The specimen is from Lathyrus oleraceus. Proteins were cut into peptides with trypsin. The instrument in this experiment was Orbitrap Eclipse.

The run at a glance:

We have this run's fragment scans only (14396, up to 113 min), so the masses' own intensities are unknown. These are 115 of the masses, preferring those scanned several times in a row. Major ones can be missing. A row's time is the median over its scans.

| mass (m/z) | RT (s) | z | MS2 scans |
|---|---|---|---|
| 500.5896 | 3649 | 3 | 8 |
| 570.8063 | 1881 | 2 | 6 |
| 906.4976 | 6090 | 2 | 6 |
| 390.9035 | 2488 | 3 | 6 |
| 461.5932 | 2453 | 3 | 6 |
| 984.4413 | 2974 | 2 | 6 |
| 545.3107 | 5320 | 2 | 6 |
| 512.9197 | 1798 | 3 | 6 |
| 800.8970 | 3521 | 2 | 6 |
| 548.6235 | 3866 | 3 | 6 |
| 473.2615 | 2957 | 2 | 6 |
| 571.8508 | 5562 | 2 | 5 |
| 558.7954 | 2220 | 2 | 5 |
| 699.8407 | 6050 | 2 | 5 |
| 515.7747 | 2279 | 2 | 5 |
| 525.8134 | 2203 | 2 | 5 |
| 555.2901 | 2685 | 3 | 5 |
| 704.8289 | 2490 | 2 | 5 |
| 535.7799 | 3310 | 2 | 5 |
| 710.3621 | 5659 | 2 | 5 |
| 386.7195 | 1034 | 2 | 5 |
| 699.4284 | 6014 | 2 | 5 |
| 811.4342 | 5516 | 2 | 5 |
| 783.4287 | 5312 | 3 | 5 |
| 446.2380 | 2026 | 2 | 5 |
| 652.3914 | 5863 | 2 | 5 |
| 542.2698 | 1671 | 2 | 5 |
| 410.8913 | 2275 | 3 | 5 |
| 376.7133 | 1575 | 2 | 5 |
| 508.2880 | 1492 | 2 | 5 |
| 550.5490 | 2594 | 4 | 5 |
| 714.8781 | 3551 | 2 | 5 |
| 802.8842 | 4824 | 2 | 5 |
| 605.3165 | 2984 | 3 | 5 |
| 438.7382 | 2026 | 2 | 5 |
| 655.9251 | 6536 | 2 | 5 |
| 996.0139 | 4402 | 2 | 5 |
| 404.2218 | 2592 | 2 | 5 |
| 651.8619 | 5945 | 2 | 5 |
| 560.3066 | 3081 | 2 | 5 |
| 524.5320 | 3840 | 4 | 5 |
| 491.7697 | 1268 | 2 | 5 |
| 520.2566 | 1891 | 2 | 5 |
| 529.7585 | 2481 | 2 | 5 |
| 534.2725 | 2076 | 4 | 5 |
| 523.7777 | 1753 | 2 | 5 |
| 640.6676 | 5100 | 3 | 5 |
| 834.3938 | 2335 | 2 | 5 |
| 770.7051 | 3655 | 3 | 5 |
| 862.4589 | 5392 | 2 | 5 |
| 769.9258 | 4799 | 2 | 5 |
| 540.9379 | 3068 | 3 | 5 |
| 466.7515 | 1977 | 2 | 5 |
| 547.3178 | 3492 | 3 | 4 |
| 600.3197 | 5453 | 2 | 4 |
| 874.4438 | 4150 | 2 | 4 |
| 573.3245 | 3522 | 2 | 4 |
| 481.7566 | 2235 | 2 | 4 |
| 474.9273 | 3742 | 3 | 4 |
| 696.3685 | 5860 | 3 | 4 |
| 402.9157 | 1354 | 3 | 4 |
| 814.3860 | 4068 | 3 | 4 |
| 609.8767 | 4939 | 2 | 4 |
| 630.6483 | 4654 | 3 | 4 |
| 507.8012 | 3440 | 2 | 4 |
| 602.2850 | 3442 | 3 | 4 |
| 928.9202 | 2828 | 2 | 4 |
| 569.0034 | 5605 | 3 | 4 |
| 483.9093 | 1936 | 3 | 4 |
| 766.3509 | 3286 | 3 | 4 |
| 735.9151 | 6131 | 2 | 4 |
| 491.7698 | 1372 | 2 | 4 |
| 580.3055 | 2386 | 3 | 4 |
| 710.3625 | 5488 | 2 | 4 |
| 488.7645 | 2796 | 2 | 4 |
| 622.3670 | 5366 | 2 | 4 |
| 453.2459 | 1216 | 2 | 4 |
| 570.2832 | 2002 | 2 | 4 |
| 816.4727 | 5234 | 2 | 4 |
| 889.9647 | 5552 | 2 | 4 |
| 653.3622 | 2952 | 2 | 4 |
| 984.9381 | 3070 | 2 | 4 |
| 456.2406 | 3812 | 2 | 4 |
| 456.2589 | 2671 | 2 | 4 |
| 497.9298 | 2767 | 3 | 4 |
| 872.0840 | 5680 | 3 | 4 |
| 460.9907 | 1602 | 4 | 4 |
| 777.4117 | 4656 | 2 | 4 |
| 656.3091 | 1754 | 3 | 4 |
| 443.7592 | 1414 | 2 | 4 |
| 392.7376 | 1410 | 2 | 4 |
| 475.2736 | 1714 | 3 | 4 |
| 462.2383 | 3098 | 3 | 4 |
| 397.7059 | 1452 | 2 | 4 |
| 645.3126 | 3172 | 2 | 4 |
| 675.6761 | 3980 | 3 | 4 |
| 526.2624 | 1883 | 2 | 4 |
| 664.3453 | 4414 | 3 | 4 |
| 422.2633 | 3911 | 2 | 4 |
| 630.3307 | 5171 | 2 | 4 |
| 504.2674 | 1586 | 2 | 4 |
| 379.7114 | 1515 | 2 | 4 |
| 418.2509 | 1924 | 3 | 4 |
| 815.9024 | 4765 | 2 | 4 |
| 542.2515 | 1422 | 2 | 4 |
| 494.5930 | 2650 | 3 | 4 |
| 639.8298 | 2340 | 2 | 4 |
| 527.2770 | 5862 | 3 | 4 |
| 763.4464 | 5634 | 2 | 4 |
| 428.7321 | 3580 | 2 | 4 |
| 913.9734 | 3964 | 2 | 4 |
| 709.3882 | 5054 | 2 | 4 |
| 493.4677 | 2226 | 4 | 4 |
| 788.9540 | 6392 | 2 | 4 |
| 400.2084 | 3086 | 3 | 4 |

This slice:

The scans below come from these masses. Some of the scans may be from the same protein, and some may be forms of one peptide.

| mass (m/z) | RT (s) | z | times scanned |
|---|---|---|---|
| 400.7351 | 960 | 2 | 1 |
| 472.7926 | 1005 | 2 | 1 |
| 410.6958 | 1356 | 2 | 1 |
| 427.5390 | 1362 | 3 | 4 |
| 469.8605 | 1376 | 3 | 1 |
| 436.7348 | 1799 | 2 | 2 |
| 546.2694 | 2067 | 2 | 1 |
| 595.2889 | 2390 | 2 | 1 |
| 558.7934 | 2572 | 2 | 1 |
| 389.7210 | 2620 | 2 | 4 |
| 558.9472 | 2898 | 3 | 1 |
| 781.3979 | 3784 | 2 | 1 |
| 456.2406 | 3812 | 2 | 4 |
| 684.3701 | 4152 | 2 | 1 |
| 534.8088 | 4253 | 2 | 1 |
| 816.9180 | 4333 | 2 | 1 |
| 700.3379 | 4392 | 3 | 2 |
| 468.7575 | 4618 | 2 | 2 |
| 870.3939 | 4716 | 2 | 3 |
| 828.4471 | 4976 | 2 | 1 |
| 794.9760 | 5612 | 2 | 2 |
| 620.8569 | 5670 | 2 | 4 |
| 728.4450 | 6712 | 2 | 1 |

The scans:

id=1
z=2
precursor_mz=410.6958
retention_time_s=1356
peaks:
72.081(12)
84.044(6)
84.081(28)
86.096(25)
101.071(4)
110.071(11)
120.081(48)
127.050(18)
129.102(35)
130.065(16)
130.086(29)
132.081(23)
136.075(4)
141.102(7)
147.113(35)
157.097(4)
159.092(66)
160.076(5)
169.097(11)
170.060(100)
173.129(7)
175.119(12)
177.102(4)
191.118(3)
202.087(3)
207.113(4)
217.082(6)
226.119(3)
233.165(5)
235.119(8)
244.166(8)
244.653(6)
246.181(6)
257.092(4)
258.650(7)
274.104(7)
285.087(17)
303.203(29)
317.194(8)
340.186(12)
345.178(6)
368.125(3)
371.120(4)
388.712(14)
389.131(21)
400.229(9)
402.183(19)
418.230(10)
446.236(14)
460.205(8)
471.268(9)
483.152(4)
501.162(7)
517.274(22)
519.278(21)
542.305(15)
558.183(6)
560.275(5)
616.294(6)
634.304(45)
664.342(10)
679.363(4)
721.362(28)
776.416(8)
Candidate sequences: {"WDTDGVK": "99%"}
Fragment assignments:
ion	m/z
y1+	147.11
y2+	246.18
y3+	303.20
y4+	418.23
y5+	519.28
y6+	634.30
y1-H2O+	129.10
y1-NH3+	130.09
y6-H2O+	616.29
precursor-NH3++	402.18
TDG internal	274.10
DTDG internal	389.13
imm. V	72.08
imm. K-NH3	84.08
imm. W	159.09
Probably mixed in: GDPAIPHAAPQR [z=3] - y1+ 175.12, y3+ 400.23, y4+ 471.27, y5+ 542.31, y6+ 679.36, y7+ 776.42

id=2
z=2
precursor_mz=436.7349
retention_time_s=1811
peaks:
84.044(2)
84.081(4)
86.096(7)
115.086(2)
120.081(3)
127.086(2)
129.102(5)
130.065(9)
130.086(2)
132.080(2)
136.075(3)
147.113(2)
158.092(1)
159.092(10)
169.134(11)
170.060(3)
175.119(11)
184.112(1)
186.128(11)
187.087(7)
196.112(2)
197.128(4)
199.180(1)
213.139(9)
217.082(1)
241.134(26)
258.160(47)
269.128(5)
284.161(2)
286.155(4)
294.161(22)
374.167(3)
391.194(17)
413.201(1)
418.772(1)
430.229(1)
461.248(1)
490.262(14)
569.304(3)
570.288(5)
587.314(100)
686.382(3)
Candidate sequences: {"WVPVSER": "99%"}
Fragment assignments:
ion	m/z
y1+	175.12
y3+	391.19
y4+	490.26
y5+	587.31
y5++	294.16
y6+	686.38
b2+	286.16
b5+	569.30
y1-NH3+	158.09
y3-NH3+	374.17
y5-NH3+	570.29
a2+	258.16
VP-CO internal	169.13
VP internal	197.13
SE internal	217.08
PVS internal	284.16
PVSE internal	413.20
imm. E-H2O	84.04
imm. W	159.09

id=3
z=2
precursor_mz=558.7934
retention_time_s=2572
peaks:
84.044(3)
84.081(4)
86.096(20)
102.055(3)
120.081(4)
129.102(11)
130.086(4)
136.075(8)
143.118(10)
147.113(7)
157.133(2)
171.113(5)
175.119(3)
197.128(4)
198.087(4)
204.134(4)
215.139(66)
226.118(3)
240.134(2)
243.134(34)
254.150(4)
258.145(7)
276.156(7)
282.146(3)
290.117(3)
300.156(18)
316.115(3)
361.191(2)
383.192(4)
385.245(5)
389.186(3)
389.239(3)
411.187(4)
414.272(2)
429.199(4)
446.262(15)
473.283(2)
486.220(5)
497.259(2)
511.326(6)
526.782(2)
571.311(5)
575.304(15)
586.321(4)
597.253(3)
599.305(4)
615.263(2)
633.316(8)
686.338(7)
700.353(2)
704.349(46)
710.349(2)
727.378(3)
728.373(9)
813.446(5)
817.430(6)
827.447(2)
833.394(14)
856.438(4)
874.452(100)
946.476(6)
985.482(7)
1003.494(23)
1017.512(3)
Candidate sequences: {"LEGIEEGIEK": "99%"}
Fragment assignments:
ion	m/z
y1+	147.11
y2+	276.16
y3+	389.24
y4+	446.26
y5+	575.30
y6+	704.35
y7+	817.43
y8+	874.45
y9+	1003.49
b2+	243.13
b3+	300.16
y1-H2O+	129.10
y1-NH3+	130.09
y2-H2O+	258.15
y6-H2O+	686.34
y8-H2O+	856.44
y9-H2O+	985.48
b3-H2O+	282.15
a2+	215.14
GI-CO internal	143.12
GI internal	171.11
EEG internal	316.12
EGIE internal	429.20
imm. E-H2O	84.04
imm. K-NH3	84.08
imm. L/I	86.10
imm. E	102.06

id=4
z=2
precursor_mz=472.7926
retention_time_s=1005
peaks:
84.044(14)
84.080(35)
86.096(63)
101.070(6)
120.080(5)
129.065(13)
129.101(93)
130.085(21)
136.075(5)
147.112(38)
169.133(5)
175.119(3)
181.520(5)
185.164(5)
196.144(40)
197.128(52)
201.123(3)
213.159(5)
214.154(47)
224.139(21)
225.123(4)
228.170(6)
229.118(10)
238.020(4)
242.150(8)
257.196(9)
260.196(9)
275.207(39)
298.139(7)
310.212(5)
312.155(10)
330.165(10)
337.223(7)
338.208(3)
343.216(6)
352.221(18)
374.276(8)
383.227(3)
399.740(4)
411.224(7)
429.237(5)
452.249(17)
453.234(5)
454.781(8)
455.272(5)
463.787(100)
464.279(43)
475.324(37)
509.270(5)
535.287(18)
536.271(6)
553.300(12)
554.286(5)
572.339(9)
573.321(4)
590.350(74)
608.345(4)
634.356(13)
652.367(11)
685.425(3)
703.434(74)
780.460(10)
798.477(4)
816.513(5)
Candidate sequences: {"QIIDTVKK": "99%"}
Fragment assignments:
ion	m/z
y1+	147.11
y2+	275.21
y3+	374.28
y4+	475.32
y5+	590.35
y6+	703.43
y6++	352.22
y7+	816.51
b2+	242.15
b7+	798.48
b7++	399.74
y1-H2O+	129.10
y1-NH3+	130.09
y2-H2O+	257.20
y5-H2O+	572.34
y5-NH3+	573.32
y6-H2O+	685.43
y6-H2O++	343.22
b2-H2O+	224.14
b2-NH3+	225.12
b3-H2O+	337.22
b3-NH3+	338.21
b4-H2O+	452.25
b4-NH3+	453.23
b5-H2O+	553.30
b5-NH3+	554.29
b6-H2O+	652.37
b7-H2O+	780.46
a1+	101.07
a2+	214.15
precursor-H2O++	463.79
precursor-NH3++	464.28
TV internal	201.12
VK internal	228.17
ID internal	229.12
IDT-H2O internal	312.16
IDT internal	330.17
IDTV internal	429.24
imm. Q-NH3	84.04
imm. K-NH3	84.08
imm. L/I	86.10

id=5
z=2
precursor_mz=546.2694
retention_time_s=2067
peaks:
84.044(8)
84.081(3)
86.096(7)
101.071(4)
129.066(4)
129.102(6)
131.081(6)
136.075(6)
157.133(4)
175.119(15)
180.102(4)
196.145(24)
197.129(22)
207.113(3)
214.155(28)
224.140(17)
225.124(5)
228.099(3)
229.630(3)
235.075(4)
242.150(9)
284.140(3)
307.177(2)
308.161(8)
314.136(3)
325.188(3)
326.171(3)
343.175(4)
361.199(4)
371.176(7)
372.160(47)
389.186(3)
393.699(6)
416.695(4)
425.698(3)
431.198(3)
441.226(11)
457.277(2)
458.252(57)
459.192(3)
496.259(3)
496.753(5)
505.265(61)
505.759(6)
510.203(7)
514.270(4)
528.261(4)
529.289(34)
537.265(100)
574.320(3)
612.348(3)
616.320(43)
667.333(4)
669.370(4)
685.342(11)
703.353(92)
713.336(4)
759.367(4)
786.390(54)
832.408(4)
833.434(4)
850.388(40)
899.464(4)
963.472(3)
Candidate sequences: {"QLM[Oxidation]SSAPWR": "99%"}
Fragment assignments:
ion	m/z
y1+	175.12
y2+	361.20
y3+	458.25
y4+	529.29
y5+	616.32
y6+	703.35
y7+	850.39
y7++	425.70
y8+	963.47
b2+	242.15
b3+	389.19
y3-NH3+	441.23
y6-H2O+	685.34
y6-H2O++	343.18
y7-CH4SO+	786.39
y7-CH4SO++	393.70
y7-H2O++	416.70
b2-H2O+	224.14
b2-NH3+	225.12
b3-CH4SO+	325.19
b3-H2O+	371.18
b3-NH3+	372.16
b4-NH3+	459.19
b7-H2O+	713.34
a1+	101.07
a2+	214.16
precursor-CH4SO++	514.27
precursor-H2O++	537.27
M[Oxidation]S internal	235.08
PW internal	284.14
imm. Q-NH3	84.04
imm. L/I	86.10

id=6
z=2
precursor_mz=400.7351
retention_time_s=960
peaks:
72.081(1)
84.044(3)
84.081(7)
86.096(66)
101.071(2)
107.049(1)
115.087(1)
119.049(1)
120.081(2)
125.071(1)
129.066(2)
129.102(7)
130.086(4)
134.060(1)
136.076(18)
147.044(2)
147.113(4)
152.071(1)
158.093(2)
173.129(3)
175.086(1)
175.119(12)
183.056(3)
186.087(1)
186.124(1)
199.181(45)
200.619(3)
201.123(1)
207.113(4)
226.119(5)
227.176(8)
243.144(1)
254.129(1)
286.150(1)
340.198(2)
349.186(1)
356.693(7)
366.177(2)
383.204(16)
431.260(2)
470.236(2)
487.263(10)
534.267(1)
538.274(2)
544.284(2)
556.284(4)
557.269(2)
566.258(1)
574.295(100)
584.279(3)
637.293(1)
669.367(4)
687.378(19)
Candidate sequences: {"LLSSPQR": "99%"}
Fragment assignments:
ion	m/z
y1+	175.12
y4+	487.26
y5+	574.30
y6+	687.38
b2+	227.18
y1-NH3+	158.09
y2-NH3+	286.15
y3-NH3+	383.20
y4-NH3+	470.24
y5-H2O+	556.28
y5-NH3+	557.27
y6-H2O+	669.37
a2+	199.18
LS-CO internal	173.13
LS internal	201.12
PQ internal	226.12
imm. Q-NH3	84.04
imm. L/I	86.10
imm. Q	101.07

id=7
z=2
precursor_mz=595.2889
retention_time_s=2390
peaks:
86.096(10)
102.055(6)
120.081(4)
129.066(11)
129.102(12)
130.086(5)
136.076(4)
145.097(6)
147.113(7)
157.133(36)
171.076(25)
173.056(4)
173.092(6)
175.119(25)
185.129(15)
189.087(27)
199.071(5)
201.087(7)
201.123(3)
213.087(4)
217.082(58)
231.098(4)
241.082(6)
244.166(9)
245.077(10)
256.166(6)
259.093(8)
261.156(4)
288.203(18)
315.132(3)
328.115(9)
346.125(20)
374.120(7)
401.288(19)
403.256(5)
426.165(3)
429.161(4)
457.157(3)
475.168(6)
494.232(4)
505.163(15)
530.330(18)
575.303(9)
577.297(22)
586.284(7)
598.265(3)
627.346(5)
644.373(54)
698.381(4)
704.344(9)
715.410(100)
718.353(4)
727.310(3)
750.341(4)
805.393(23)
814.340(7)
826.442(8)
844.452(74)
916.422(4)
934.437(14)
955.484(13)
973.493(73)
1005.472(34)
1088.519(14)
Candidate sequences: {"TDEEANELLR": "99%"}
Fragment assignments:
ion	m/z
y1+	175.12
y2+	288.20
y3+	401.29
y4+	530.33
y5+	644.37
y6+	715.41
y7+	844.45
y8+	973.49
y9+	1088.52
b2+	217.08
b3+	346.13
b4+	475.17
y5-NH3+	627.35
y6-NH3+	698.38
y7-H2O+	826.44
y8-H2O+	955.48
b2-H2O+	199.07
b3-H2O+	328.12
b4-H2O+	457.16
a2+	189.09
precursor-H2O++	586.28
EA-CO internal	173.09
EA internal	201.09
EE-CO internal	231.10
EE-H2O internal	241.08
DE internal	245.08
EE internal	259.09
EAN internal	315.13
DEE internal	374.12
imm. L/I	86.10
imm. E	102.06

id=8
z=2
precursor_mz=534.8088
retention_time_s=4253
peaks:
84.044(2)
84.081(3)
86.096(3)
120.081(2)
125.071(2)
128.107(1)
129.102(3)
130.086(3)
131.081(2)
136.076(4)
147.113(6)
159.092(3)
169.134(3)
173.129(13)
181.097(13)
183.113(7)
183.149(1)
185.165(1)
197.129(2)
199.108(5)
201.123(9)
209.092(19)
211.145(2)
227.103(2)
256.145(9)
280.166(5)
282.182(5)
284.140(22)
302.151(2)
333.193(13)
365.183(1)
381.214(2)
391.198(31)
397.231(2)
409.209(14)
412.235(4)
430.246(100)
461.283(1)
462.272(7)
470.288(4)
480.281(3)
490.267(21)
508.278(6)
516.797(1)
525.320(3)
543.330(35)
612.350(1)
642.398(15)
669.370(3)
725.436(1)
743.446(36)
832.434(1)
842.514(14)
Candidate sequences: {"EPVTVIPWK": "99%"}
Fragment assignments:
ion	m/z
y1+	147.11
y2+	333.19
y3+	430.25
y4+	543.33
y5+	642.40
y6+	743.45
y7+	842.51
y8++	470.29
b2+	227.10
y1-H2O+	129.10
y1-NH3+	130.09
y3-H2O+	412.24
y4-H2O+	525.32
y6-H2O+	725.44
y8-H2O++	461.28
b2-H2O+	209.09
b4-H2O+	409.21
b5-H2O+	508.28
a2+	199.11
PV-CO internal	169.13
VT-CO internal	173.13
VT-H2O internal	183.11
IP-CO internal	183.15
PV internal	197.13
VT internal	201.12
IP internal	211.15
PW-CO internal	256.15
PW internal	284.14
imm. E-H2O	84.04
imm. K-NH3	84.08
imm. L/I	86.10
imm. W	159.09

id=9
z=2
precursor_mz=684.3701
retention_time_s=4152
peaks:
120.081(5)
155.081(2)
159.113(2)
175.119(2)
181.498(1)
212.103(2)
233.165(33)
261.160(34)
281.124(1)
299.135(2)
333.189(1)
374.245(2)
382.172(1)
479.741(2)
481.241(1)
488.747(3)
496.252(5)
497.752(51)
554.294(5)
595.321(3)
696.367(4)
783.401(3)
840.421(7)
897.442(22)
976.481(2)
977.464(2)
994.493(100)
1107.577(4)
Candidate sequences: {"LFIPGGSTVYSAR": "99%"}
Fragment assignments:
ion	m/z
y1+	175.12
y3+	333.19
y4+	496.25
y5+	595.32
y6+	696.37
y7+	783.40
y8+	840.42
y9+	897.44
y10+	994.49
y10++	497.75
y11+	1107.58
y11++	554.29
b2+	261.16
b3+	374.25
y10-H2O+	976.48
y10-NH3+	977.46
y10-H2O++	488.75
a2+	233.17
PG internal	155.08
PGG internal	212.10
PGGS internal	299.14
imm. F	120.08

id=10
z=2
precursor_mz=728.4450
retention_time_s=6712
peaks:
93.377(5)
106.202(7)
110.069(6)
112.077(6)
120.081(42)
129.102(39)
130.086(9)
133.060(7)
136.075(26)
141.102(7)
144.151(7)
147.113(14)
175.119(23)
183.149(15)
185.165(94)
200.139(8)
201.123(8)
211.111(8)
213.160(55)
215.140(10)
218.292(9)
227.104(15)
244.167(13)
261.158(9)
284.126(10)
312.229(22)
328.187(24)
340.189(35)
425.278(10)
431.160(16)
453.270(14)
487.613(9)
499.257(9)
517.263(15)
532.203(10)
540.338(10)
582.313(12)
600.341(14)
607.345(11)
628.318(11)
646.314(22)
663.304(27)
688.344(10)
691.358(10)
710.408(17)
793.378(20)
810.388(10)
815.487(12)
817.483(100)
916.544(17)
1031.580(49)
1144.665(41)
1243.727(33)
Candidate sequences: {"VIVLDVPLLFEAK": "99%"}
Fragment assignments:
ion	m/z
y1+	147.11
y5+	607.35
y7+	817.48
y8+	916.54
y9+	1031.58
y10+	1144.67
y11+	1243.73
b2+	213.16
b3+	312.23
b5+	540.34
y1-H2O+	129.10
y1-NH3+	130.09
y2-H2O+	200.14
y2-NH3+	201.12
a2+	185.17
LF internal	261.16
VLD internal	328.19
PLLFE internal	600.34
imm. F	120.08

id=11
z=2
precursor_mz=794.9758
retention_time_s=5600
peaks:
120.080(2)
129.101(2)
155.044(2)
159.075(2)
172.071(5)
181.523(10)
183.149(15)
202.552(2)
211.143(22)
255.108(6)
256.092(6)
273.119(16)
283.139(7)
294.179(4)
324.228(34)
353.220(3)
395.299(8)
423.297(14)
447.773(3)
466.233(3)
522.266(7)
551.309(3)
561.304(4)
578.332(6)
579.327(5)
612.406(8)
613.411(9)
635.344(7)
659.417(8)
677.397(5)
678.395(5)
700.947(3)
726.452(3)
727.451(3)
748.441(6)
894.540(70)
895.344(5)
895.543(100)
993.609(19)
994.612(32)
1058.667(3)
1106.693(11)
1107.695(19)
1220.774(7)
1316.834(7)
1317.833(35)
Candidate sequences: {"NGTPLLVPANPAALLK": "90%"}
Fragment assignments:
ion	m/z
y6+	612.41
y7+	726.45
y9+	894.54
y9++	447.77
y10+	993.61
y11+	1106.69
y13+	1316.83
b2+	172.07
b3+	273.12
y1-H2O+	129.10
b2-NH3+	155.04
b3-H2O+	255.11
b3-NH3+	256.09
b5-NH3+	466.23
b6-H2O+	578.33
b7-H2O+	677.40
PAN internal	283.14
PLL internal	324.23
PAAL internal	353.22
PLLV internal	423.30
PANPAA internal	522.27

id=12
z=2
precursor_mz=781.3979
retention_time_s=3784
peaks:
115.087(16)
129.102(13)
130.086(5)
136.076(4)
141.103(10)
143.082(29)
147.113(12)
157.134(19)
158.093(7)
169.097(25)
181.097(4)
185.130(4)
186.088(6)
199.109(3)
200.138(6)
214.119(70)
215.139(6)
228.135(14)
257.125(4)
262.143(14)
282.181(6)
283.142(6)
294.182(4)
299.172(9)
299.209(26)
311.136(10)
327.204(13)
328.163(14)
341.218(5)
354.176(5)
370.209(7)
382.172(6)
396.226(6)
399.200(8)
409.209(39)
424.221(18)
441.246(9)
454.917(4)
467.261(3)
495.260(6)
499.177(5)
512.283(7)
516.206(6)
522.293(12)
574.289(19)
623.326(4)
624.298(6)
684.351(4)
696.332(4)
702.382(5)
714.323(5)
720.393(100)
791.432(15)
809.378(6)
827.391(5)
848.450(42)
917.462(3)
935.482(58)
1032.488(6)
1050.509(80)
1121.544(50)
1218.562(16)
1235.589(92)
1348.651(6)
Candidate sequences: {"AAAINADSGAPTIFDK": "99%"}
Fragment assignments:
ion	m/z
y1+	147.11
y2+	262.14
y3+	409.21
y4+	522.29
y6+	720.39
y7+	791.43
y8+	848.45
y9+	935.48
y10+	1050.51
y11+	1121.54
y12+	1235.59
b2+	143.08
b3+	214.12
b4+	327.20
b5+	441.25
b6+	512.28
y1-H2O+	129.10
y1-NH3+	130.09
y6-H2O+	702.38
y12-NH3+	1218.56
b5-NH3+	424.22
b6-NH3+	495.26
b8-H2O+	696.33
a2+	115.09
a4+	299.21
AP-CO internal	141.10
AI-CO internal	157.13
NA-CO internal	158.09
AP internal	169.10
PT-H2O internal	181.10
AI internal	185.13
NA internal	186.09
PT internal	199.11
IN-CO internal	200.14
TI internal	215.14
IN internal	228.14
AIN internal	299.17
AAIN internal	370.21
PTIFD internal	574.29

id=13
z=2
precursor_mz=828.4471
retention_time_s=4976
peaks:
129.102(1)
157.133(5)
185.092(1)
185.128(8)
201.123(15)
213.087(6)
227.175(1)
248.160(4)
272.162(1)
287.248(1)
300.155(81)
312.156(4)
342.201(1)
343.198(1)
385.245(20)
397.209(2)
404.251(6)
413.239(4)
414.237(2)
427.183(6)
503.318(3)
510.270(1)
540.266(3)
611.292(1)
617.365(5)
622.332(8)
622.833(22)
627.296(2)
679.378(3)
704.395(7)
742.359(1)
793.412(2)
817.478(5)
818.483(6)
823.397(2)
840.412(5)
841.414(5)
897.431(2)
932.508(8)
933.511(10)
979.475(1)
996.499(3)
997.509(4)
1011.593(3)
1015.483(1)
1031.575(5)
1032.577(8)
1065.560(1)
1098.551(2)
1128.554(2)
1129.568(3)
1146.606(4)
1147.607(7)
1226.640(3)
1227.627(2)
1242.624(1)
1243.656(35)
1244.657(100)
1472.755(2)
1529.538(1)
Candidate sequences: {"IADIPDVDLSNVGVTK": "99%"}
Fragment assignments:
ion	m/z
y2+	248.16
y4+	404.25
y5+	503.32
y6+	617.37
y7+	704.40
y8+	817.48
y9+	932.51
y10+	1031.58
y11+	1146.61
y12+	1243.66
y12++	622.33
b2+	185.13
b3+	300.16
b4+	413.24
y1-H2O+	129.10
y11-NH3+	1129.57
y12-NH3+	1226.64
a2+	157.13
a3+	272.16
a4+	385.25
PD-CO internal	185.09
LS internal	201.12
PD internal	213.09
PDV internal	312.16
ADIP internal	397.21
LSNV internal	414.24
PDVD internal	427.18
PDVDL internal	540.27
PDVDLS internal	627.30

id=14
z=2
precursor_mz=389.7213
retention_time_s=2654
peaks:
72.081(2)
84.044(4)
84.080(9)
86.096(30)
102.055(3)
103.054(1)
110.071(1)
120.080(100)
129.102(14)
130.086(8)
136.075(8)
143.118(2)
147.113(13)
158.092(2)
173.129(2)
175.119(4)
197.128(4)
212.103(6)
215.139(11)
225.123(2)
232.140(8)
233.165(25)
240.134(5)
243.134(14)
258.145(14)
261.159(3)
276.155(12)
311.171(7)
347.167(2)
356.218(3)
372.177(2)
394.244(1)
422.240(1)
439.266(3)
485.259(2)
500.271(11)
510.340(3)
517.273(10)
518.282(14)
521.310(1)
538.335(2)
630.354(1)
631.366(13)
Candidate sequences: no confident match

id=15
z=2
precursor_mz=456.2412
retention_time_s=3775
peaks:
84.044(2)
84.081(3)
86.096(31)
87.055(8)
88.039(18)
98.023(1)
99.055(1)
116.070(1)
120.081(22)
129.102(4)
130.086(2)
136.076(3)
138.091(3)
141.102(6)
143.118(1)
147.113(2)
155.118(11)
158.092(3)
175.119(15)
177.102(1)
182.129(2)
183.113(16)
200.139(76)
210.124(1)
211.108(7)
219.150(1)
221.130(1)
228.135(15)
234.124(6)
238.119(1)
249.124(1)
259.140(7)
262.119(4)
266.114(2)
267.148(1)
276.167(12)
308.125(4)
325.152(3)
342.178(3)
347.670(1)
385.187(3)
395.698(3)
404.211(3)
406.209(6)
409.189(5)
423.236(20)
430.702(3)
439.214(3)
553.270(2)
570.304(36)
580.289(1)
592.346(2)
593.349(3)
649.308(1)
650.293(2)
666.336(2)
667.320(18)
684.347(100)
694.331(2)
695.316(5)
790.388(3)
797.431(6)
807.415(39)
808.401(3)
Candidate sequences: {"NLNFFTR": "99%"}
Fragment assignments:
ion	m/z
y1+	175.12
y2+	276.17
y3+	423.24
y4+	570.30
y5+	684.35
y6+	797.43
b2+	228.14
b3+	342.18
y1-NH3+	158.09
y2-NH3+	259.14
y3-NH3+	406.21
y5-H2O+	666.34
y5-NH3+	667.32
b2-H2O+	210.12
b2-NH3+	211.11
b3-NH3+	325.15
a1+	87.06
a2+	200.14
FT-CO internal	221.13
NF-CO internal	234.12
FT internal	249.12
NF internal	262.12
NFF internal	409.19
imm. L/I	86.10
imm. F	120.08

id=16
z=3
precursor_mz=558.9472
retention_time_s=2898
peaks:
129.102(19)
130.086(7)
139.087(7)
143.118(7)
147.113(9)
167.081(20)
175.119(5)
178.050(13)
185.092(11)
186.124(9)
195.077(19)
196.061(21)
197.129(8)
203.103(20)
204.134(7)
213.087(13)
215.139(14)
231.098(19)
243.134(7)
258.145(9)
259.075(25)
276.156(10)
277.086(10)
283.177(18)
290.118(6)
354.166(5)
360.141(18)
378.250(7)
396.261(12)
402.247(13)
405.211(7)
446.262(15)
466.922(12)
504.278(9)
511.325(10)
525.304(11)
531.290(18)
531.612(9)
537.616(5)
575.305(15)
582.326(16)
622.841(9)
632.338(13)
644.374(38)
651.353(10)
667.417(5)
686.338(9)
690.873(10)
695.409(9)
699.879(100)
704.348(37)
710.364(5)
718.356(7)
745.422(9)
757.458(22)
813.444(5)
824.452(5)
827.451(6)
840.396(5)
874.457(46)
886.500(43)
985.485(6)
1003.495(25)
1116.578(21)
Compared with scan 3, the neutral mass is about 558.25 Da heavier. The peaks in common include scan 3's y1+, y2+, y4+, y5+, y6+, y8+ and y9+.
Candidate sequences: {"EM[Oxidation]PGKLEGIEEGIEK": "99%"}
Fragment assignments:
ion	m/z
y1+	147.11
y2+	276.16
y4+	446.26
y5+	575.31
y6+	704.35
y8+	874.46
y9+	1003.50
y10+	1116.58
y11++	622.84
y12++	651.35
y13++	699.88
y13+++	466.92
b2+	277.09
y1-H2O+	129.10
y1-NH3+	130.09
y2-H2O+	258.15
y6-H2O+	686.34
y9-H2O+	985.49
y13-H2O++	690.87
b2-CH4SO+	213.09
b2-H2O+	259.08
b8-H2O+	840.40
precursor-CH4SO+++	537.62
GK internal	186.12
LE-CO internal	215.14
LE internal	243.13
PGK internal	283.18
PGKL internal	396.26
PGKLE internal	525.30
PGKLEG internal	582.33
Probably mixed in: TEEILEGVAR [z=2] - y1+ 175.12, b2+ 231.10, b3+ 360.14, y4+ 402.25, y5+ 531.29, y6+ 644.37, y7+ 757.46, y8+ 886.50

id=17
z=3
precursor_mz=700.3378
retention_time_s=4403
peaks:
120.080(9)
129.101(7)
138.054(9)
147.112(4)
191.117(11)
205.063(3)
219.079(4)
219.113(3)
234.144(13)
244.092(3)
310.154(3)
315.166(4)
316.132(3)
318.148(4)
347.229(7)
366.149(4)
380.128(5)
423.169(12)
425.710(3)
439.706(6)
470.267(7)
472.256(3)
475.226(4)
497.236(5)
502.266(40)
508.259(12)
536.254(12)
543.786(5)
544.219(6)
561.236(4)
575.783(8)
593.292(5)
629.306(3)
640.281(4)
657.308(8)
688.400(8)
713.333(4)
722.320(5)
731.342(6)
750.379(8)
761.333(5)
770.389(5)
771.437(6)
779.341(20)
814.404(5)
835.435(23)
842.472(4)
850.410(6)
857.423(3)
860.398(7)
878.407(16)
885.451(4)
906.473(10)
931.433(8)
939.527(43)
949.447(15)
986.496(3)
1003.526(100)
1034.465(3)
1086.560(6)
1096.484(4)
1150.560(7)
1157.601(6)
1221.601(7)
Candidate sequences: {"AFM[Oxidation]GIGEGVAMPAM[Dioxidation]NNILSK": "70%", "AFM[Oxidation]GIGEGVAM[Dioxidation]PAMNNILSK": "20%"}
The peaks do not settle the modification site.
Fragment assignments, taking the likeliest candidate:
ion	m/z
y1+	147.11
y2+	234.14
y3+	347.23
y6+	688.40
y10+	1150.56
y10++	575.78
y11+	1221.60
b2+	219.11
b3+	366.15
b4+	423.17
b5+	536.25
b7+	722.32
b8+	779.34
b9+	878.41
b10+	949.45
y1-H2O+	129.10
b5-CH4SO+	472.26
b8-H2O+	761.33
b9-H2O+	860.40
b10-CH4SO+	885.45
b10-H2O+	931.43
a2+	191.12
a5+	508.26
a9+	850.41
GEG internal	244.09
M[Oxidation]GI internal	318.15
imm. F	120.08

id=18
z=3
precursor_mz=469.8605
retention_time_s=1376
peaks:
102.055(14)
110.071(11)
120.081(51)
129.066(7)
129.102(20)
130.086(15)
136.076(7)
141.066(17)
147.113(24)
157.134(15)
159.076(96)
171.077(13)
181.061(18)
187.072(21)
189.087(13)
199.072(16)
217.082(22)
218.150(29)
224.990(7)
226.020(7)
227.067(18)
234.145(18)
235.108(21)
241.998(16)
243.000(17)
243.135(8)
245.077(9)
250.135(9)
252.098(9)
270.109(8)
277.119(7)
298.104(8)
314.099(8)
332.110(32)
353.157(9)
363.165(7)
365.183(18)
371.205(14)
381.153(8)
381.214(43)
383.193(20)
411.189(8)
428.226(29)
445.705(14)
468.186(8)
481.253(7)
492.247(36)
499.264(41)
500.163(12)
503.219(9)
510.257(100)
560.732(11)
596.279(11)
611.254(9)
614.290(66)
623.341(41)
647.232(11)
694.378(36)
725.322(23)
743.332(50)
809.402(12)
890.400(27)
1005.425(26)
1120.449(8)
Candidate sequences: {"DATDDFEDAGHSK": "99%"}
Fragment assignments:
ion	m/z
y1+	147.11
y2+	234.15
y3+	371.21
y4+	428.23
y5+	499.26
y5++	250.14
y6+	614.29
y7+	743.33
y8+	890.40
y8++	445.71
y9+	1005.43
y9++	503.22
y10+	1120.45
y10++	560.73
y11++	611.25
b2+	187.07
y1-H2O+	129.10
y1-NH3+	130.09
y5-H2O+	481.25
y6-H2O+	596.28
y7-H2O+	725.32
y7-H2O++	363.17
b3-H2O+	270.11
b5-H2O+	500.16
b6-H2O+	647.23
a2+	159.08
AG internal	129.07
TD-CO internal	189.09
TD-H2O internal	199.07
TD internal	217.08
FE internal	277.12
TDD-H2O internal	314.10
TDD internal	332.11
AGHS internal	353.16
DAGH internal	381.15
imm. E	102.06
imm. H	110.07
imm. F	120.08
Probably mixed in: EDAIEYAK [z=2] - y2+ 218.15, b2+ 245.08, y3+ 381.21, y4+ 510.26, y5+ 623.34, y6+ 694.38, y7+ 809.40

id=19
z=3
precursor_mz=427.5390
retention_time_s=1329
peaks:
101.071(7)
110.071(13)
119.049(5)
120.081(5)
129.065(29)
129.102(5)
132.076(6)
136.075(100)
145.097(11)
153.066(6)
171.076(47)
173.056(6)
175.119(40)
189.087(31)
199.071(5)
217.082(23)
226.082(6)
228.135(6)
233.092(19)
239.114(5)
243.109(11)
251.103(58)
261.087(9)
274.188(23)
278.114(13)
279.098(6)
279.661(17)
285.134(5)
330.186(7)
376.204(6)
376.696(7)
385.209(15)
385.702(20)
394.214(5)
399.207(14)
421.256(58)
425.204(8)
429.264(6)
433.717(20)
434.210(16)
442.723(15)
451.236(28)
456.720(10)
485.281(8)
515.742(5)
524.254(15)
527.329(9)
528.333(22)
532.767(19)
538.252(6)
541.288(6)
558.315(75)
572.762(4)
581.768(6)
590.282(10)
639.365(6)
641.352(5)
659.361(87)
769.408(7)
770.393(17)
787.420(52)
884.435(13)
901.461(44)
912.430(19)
Candidate sequences: {"TDYNQTHFVR": "99%"}
Fragment assignments:
ion	m/z
y1+	175.12
y2+	274.19
y3+	421.26
y4+	558.32
y4++	279.66
y5+	659.36
y5++	330.19
y6+	787.42
y6++	394.21
y7+	901.46
y7++	451.24
y8++	532.77
y9++	590.28
b2+	217.08
y4-NH3+	541.29
y5-H2O+	641.35
y6-H2O+	769.41
y6-NH3+	770.39
y6-H2O++	385.21
y6-NH3++	385.70
y7-NH3+	884.44
y7-NH3++	442.72
y8-NH3++	524.25
y9-NH3++	581.77
b2-H2O+	199.07
a2+	189.09
TH internal	239.11
NQ internal	243.11
DY-CO internal	251.10
YN internal	278.11
DY internal	279.10
HF internal	285.13
imm. Q	101.07
imm. H	110.07
imm. F	120.08
imm. Y	136.08

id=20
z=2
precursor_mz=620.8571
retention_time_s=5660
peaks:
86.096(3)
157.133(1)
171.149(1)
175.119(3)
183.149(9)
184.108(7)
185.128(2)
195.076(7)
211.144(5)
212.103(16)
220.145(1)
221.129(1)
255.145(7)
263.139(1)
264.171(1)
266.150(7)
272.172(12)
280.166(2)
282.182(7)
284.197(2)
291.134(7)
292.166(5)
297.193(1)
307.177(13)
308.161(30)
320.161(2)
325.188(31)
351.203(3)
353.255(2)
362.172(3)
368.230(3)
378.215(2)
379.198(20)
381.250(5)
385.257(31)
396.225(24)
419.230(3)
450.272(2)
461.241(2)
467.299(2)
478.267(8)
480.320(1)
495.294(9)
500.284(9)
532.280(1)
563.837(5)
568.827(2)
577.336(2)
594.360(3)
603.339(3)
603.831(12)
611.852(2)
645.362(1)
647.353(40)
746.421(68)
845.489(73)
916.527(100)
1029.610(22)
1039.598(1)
Candidate sequences: {"NPLAVVFDIPR": "99%"}
Fragment assignments:
ion	m/z
y1+	175.12
y2+	272.17
y3+	385.26
y4+	500.28
y5+	647.35
y6+	746.42
y7+	845.49
y8+	916.53
y9+	1029.61
y10++	563.84
b2+	212.10
b3+	325.19
b4+	396.23
b5+	495.29
b6+	594.36
y2-NH3+	255.15
y3-NH3+	368.23
b2-NH3+	195.08
b3-H2O+	307.18
b3-NH3+	308.16
b4-H2O+	378.22
b4-NH3+	379.20
b5-NH3+	478.27
b6-NH3+	577.34
a2+	184.11
a3+	297.19
a5+	467.30
precursor-H2O++	611.85
LA-CO internal	157.13
PL-CO internal	183.15
LA internal	185.13
PL internal	211.14
PLA internal	282.18
LAV internal	284.20
VFD internal	362.17
PLAV internal	381.25
VVFD internal	461.24
PLAVV internal	480.32
imm. L/I	86.10

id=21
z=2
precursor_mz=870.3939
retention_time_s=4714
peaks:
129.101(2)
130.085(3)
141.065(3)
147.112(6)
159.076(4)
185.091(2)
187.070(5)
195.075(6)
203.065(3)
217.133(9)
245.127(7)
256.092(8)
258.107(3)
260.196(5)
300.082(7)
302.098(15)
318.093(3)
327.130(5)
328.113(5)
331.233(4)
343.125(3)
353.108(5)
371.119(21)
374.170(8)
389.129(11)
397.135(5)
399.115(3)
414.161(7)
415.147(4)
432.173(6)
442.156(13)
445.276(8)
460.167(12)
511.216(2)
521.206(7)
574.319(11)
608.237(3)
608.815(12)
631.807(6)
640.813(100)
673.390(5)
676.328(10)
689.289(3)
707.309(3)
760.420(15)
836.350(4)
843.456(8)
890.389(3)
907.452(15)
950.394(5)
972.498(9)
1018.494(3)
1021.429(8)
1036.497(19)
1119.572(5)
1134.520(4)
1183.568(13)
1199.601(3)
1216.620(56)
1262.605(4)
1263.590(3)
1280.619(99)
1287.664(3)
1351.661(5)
Candidate sequences: {"ADDSAPFEM[Oxidation]SVENALK": "99%"}
Fragment assignments:
ion	m/z
y1+	147.11
y2+	260.20
y3+	331.23
y4+	445.28
y5+	574.32
y6+	673.39
y7+	760.42
y8+	907.45
y9+	1036.50
y10+	1183.57
y11+	1280.62
y11++	640.81
y12+	1351.66
y12++	676.33
b2+	187.07
b3+	302.10
b4+	389.13
b5+	460.17
y1-H2O+	129.10
y1-NH3+	130.09
y8-CH4SO+	843.46
y9-CH4SO+	972.50
y9-H2O+	1018.49
y10-CH4SO+	1119.57
y11-CH4SO+	1216.62
y11-H2O+	1262.61
y11-NH3+	1263.59
y11-CH4SO++	608.82
y11-H2O++	631.81
y12-CH4SO+	1287.66
b4-H2O+	371.12
b5-H2O+	442.16
a2+	159.08
a5+	432.17
DS internal	203.07
PF-CO internal	217.13
PF internal	245.13
DDS-H2O internal	300.08
DDS internal	318.09
PFE internal	374.17
PFEM[Oxidation] internal	521.21
PFEM[Oxidation]S internal	608.24
PFEM[Oxidation]SV internal	707.31

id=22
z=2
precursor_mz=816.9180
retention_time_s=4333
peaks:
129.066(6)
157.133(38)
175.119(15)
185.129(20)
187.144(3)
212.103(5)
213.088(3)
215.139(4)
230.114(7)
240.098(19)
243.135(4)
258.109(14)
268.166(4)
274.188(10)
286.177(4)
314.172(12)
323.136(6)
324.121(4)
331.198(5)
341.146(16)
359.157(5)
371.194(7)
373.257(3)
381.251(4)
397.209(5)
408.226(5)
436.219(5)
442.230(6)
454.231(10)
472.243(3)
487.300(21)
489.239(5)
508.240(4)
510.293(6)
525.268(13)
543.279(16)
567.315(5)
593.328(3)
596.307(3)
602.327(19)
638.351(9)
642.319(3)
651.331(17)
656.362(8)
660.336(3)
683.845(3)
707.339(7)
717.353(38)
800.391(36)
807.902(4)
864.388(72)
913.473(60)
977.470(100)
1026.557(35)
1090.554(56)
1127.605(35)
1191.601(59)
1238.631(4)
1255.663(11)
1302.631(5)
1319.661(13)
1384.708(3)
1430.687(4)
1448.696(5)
Candidate sequences: {"ALEQTLLM[Oxidation]DDNVVR": "99%"}
Fragment assignments:
ion	m/z
y1+	175.12
y2+	274.19
y3+	373.26
y4+	487.30
y5+	602.33
y6+	717.35
y7+	864.39
y8+	977.47
y8++	489.24
y9+	1090.55
y10+	1191.60
y10++	596.31
y11+	1319.66
y11++	660.34
y12+	1448.70
b2+	185.13
b3+	314.17
b4+	442.23
b5+	543.28
b6+	656.36
y7-CH4SO+	800.39
y8-CH4SO+	913.47
y9-CH4SO+	1026.56
y10-CH4SO+	1127.61
y11-CH4SO+	1255.66
y11-NH3+	1302.63
y11-H2O++	651.33
y12-CH4SO+	1384.71
y12-H2O+	1430.69
b5-H2O+	525.27
b6-H2O+	638.35
a2+	157.13
a3+	286.18
TL-CO internal	187.14
QT-H2O internal	212.10
TL internal	215.14
QT internal	230.11
EQ-H2O internal	240.10
LE internal	243.14
EQ internal	258.11
EQT-H2O internal	341.15
EQT internal	359.16
LEQ internal	371.19
LEQT internal	472.24

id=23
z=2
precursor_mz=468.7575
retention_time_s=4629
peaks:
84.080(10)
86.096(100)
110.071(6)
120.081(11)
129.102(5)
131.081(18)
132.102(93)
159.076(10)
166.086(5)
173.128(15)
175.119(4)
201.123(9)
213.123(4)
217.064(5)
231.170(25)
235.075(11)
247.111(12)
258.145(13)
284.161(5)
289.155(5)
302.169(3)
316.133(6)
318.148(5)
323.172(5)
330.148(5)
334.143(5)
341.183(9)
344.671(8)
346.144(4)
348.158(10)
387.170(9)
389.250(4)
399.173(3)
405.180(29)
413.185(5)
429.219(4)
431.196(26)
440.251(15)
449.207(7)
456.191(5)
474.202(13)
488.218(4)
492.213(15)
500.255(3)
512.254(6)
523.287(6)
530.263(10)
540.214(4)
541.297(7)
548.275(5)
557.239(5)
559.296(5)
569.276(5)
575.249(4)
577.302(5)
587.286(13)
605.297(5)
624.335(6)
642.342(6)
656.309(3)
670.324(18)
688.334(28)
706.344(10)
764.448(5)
Candidate sequences: {"SAVM[Oxidation]SLTVL": "99%"}
Fragment assignments:
ion	m/z
y1+	132.10
y2+	231.17
b2+	159.08
b3+	258.15
b4+	405.18
b5+	492.21
b6+	605.30
b7+	706.34
b4-CH4SO+	341.18
b4-H2O+	387.17
b5-H2O+	474.20
b6-CH4SO+	541.30
b6-H2O+	587.29
b7-CH4SO+	642.34
b7-H2O+	688.33
a2+	131.08
a6+	577.30
SL-CO internal	173.13
SL internal	201.12
M[Oxidation]S-H2O internal	217.06
M[Oxidation]S internal	235.08
VM[Oxidation] internal	247.11
SLT-H2O internal	284.16
SLT internal	302.17
VM[Oxidation]S-H2O internal	316.13
AVM[Oxidation] internal	318.15
M[Oxidation]SL-H2O internal	330.15
VM[Oxidation]S internal	334.14
M[Oxidation]SL internal	348.16
M[Oxidation]SLT internal	449.21
imm. L/I	86.10

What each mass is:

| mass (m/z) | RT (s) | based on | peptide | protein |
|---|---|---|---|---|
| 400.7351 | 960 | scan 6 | LLSSPQR | Uncharacterized protein (A0A9D4WAY4) |
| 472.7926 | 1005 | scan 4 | QIIDTVKK | Uroporphyrinogen decarboxylase (A0A9D4WWA2) |
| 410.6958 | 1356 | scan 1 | WDTDGVK | Uncharacterized protein (A0A9D5AAH8) |
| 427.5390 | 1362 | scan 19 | TDYNQTHFVR | magnesium-protoporphyrin IX monomethyl ester (oxidative) cyclase (A0A9D4XUV2) |
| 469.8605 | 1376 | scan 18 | DATDDFEDAGHSK | Cytochrome b5 heme-binding domain-containing protein (A0A9D5B8L1) |
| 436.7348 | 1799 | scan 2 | WVPVSER | Ascorbate transporter (A0A9D4XMV0) |
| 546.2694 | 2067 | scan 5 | QLM[Oxidation]SSAPWR | Uncharacterized protein (A0A9D4VXI3) |
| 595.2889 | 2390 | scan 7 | TDEEANELLR | NusB/RsmB/TIM44 domain-containing protein (A0A9D4VP56) |
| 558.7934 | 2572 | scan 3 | LEGIEEGIEK | Uncharacterized protein (A0A9D5B7F3) |
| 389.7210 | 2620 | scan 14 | unknown | - |
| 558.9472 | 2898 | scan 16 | EM[Oxidation]PGKLEGIEEGIEK | Uncharacterized protein (A0A9D5B7F3) |
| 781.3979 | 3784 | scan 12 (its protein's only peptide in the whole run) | AAAINADSGAPTIFDK | 14 kDa zinc-binding protein (A0A9D4VNC6) (rests on one peptide) |
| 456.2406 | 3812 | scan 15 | NLNFFTR | Uncharacterized protein (A0A9D4VXI3) |
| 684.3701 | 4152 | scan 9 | LFIPGGSTVYSAR | Uncharacterized protein (A0A9D5AAH8) |
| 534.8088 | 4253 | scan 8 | EPVTVIPWK | Ascorbate transporter (A0A9D4XMV0) |
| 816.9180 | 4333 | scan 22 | ALEQTLLM[Oxidation]DDNVVR | 40S ribosomal protein S6 (A0A9D4ZS65) |
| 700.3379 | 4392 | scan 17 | AFM[Oxidation]GIGEGVAMPAM[Dioxidation]NNILSK (site uncertain) | Ascorbate transporter (A0A9D4XMV0) |
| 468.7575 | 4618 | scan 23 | SAVM[Oxidation]SLTVL | Uncharacterized protein (A0A9D5AAH8) |
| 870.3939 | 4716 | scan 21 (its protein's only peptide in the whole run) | ADDSAPFEM[Oxidation]SVENALK | Protein CHAPERONE-LIKE PROTEIN OF POR1, chloroplastic (A0A9D4WH93) (rests on one peptide) |
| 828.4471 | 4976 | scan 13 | IADIPDVDLSNVGVTK | PGMP |
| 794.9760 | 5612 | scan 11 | NGTPLLVPANPAALLK | Protoporphyrinogen oxidase (A0A9D4Y5T2) |
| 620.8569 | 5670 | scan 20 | NPLAVVFDIPR | Protein TRIGALACTOSYLDIACYLGLYCEROL 2 (A0A9D5B2Y1) |
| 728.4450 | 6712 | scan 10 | VIVLDVPLLFEAK | Dephospho-CoA kinase (A0A9D4XTV7) |

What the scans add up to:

- Scans 1, 9 and 23: 3 peptides of Uncharacterized protein (KIW84_064018, A0A9D5AAH8). These scans cover residues 170-182, 230-236 and 239-247 of its 247 residues.
- Scans 2, 8 and 17: 3 peptides of Ascorbate transporter (KIW84_045294, A0A9D4XMV0). These scans cover residues 278-304 and 383-391 of its 588 residues.
- Scans 3 and 16: 2 peptides of Uncharacterized protein (KIW84_024188, A0A9D5B7F3). These scans cover residues 83-97 of its 267 residues.
- Scans 5 and 15: 2 peptides of Uncharacterized protein (KIW84_076220, A0A9D4VXI3). These scans cover residues 8-16 and 99-105 of its 135 residues.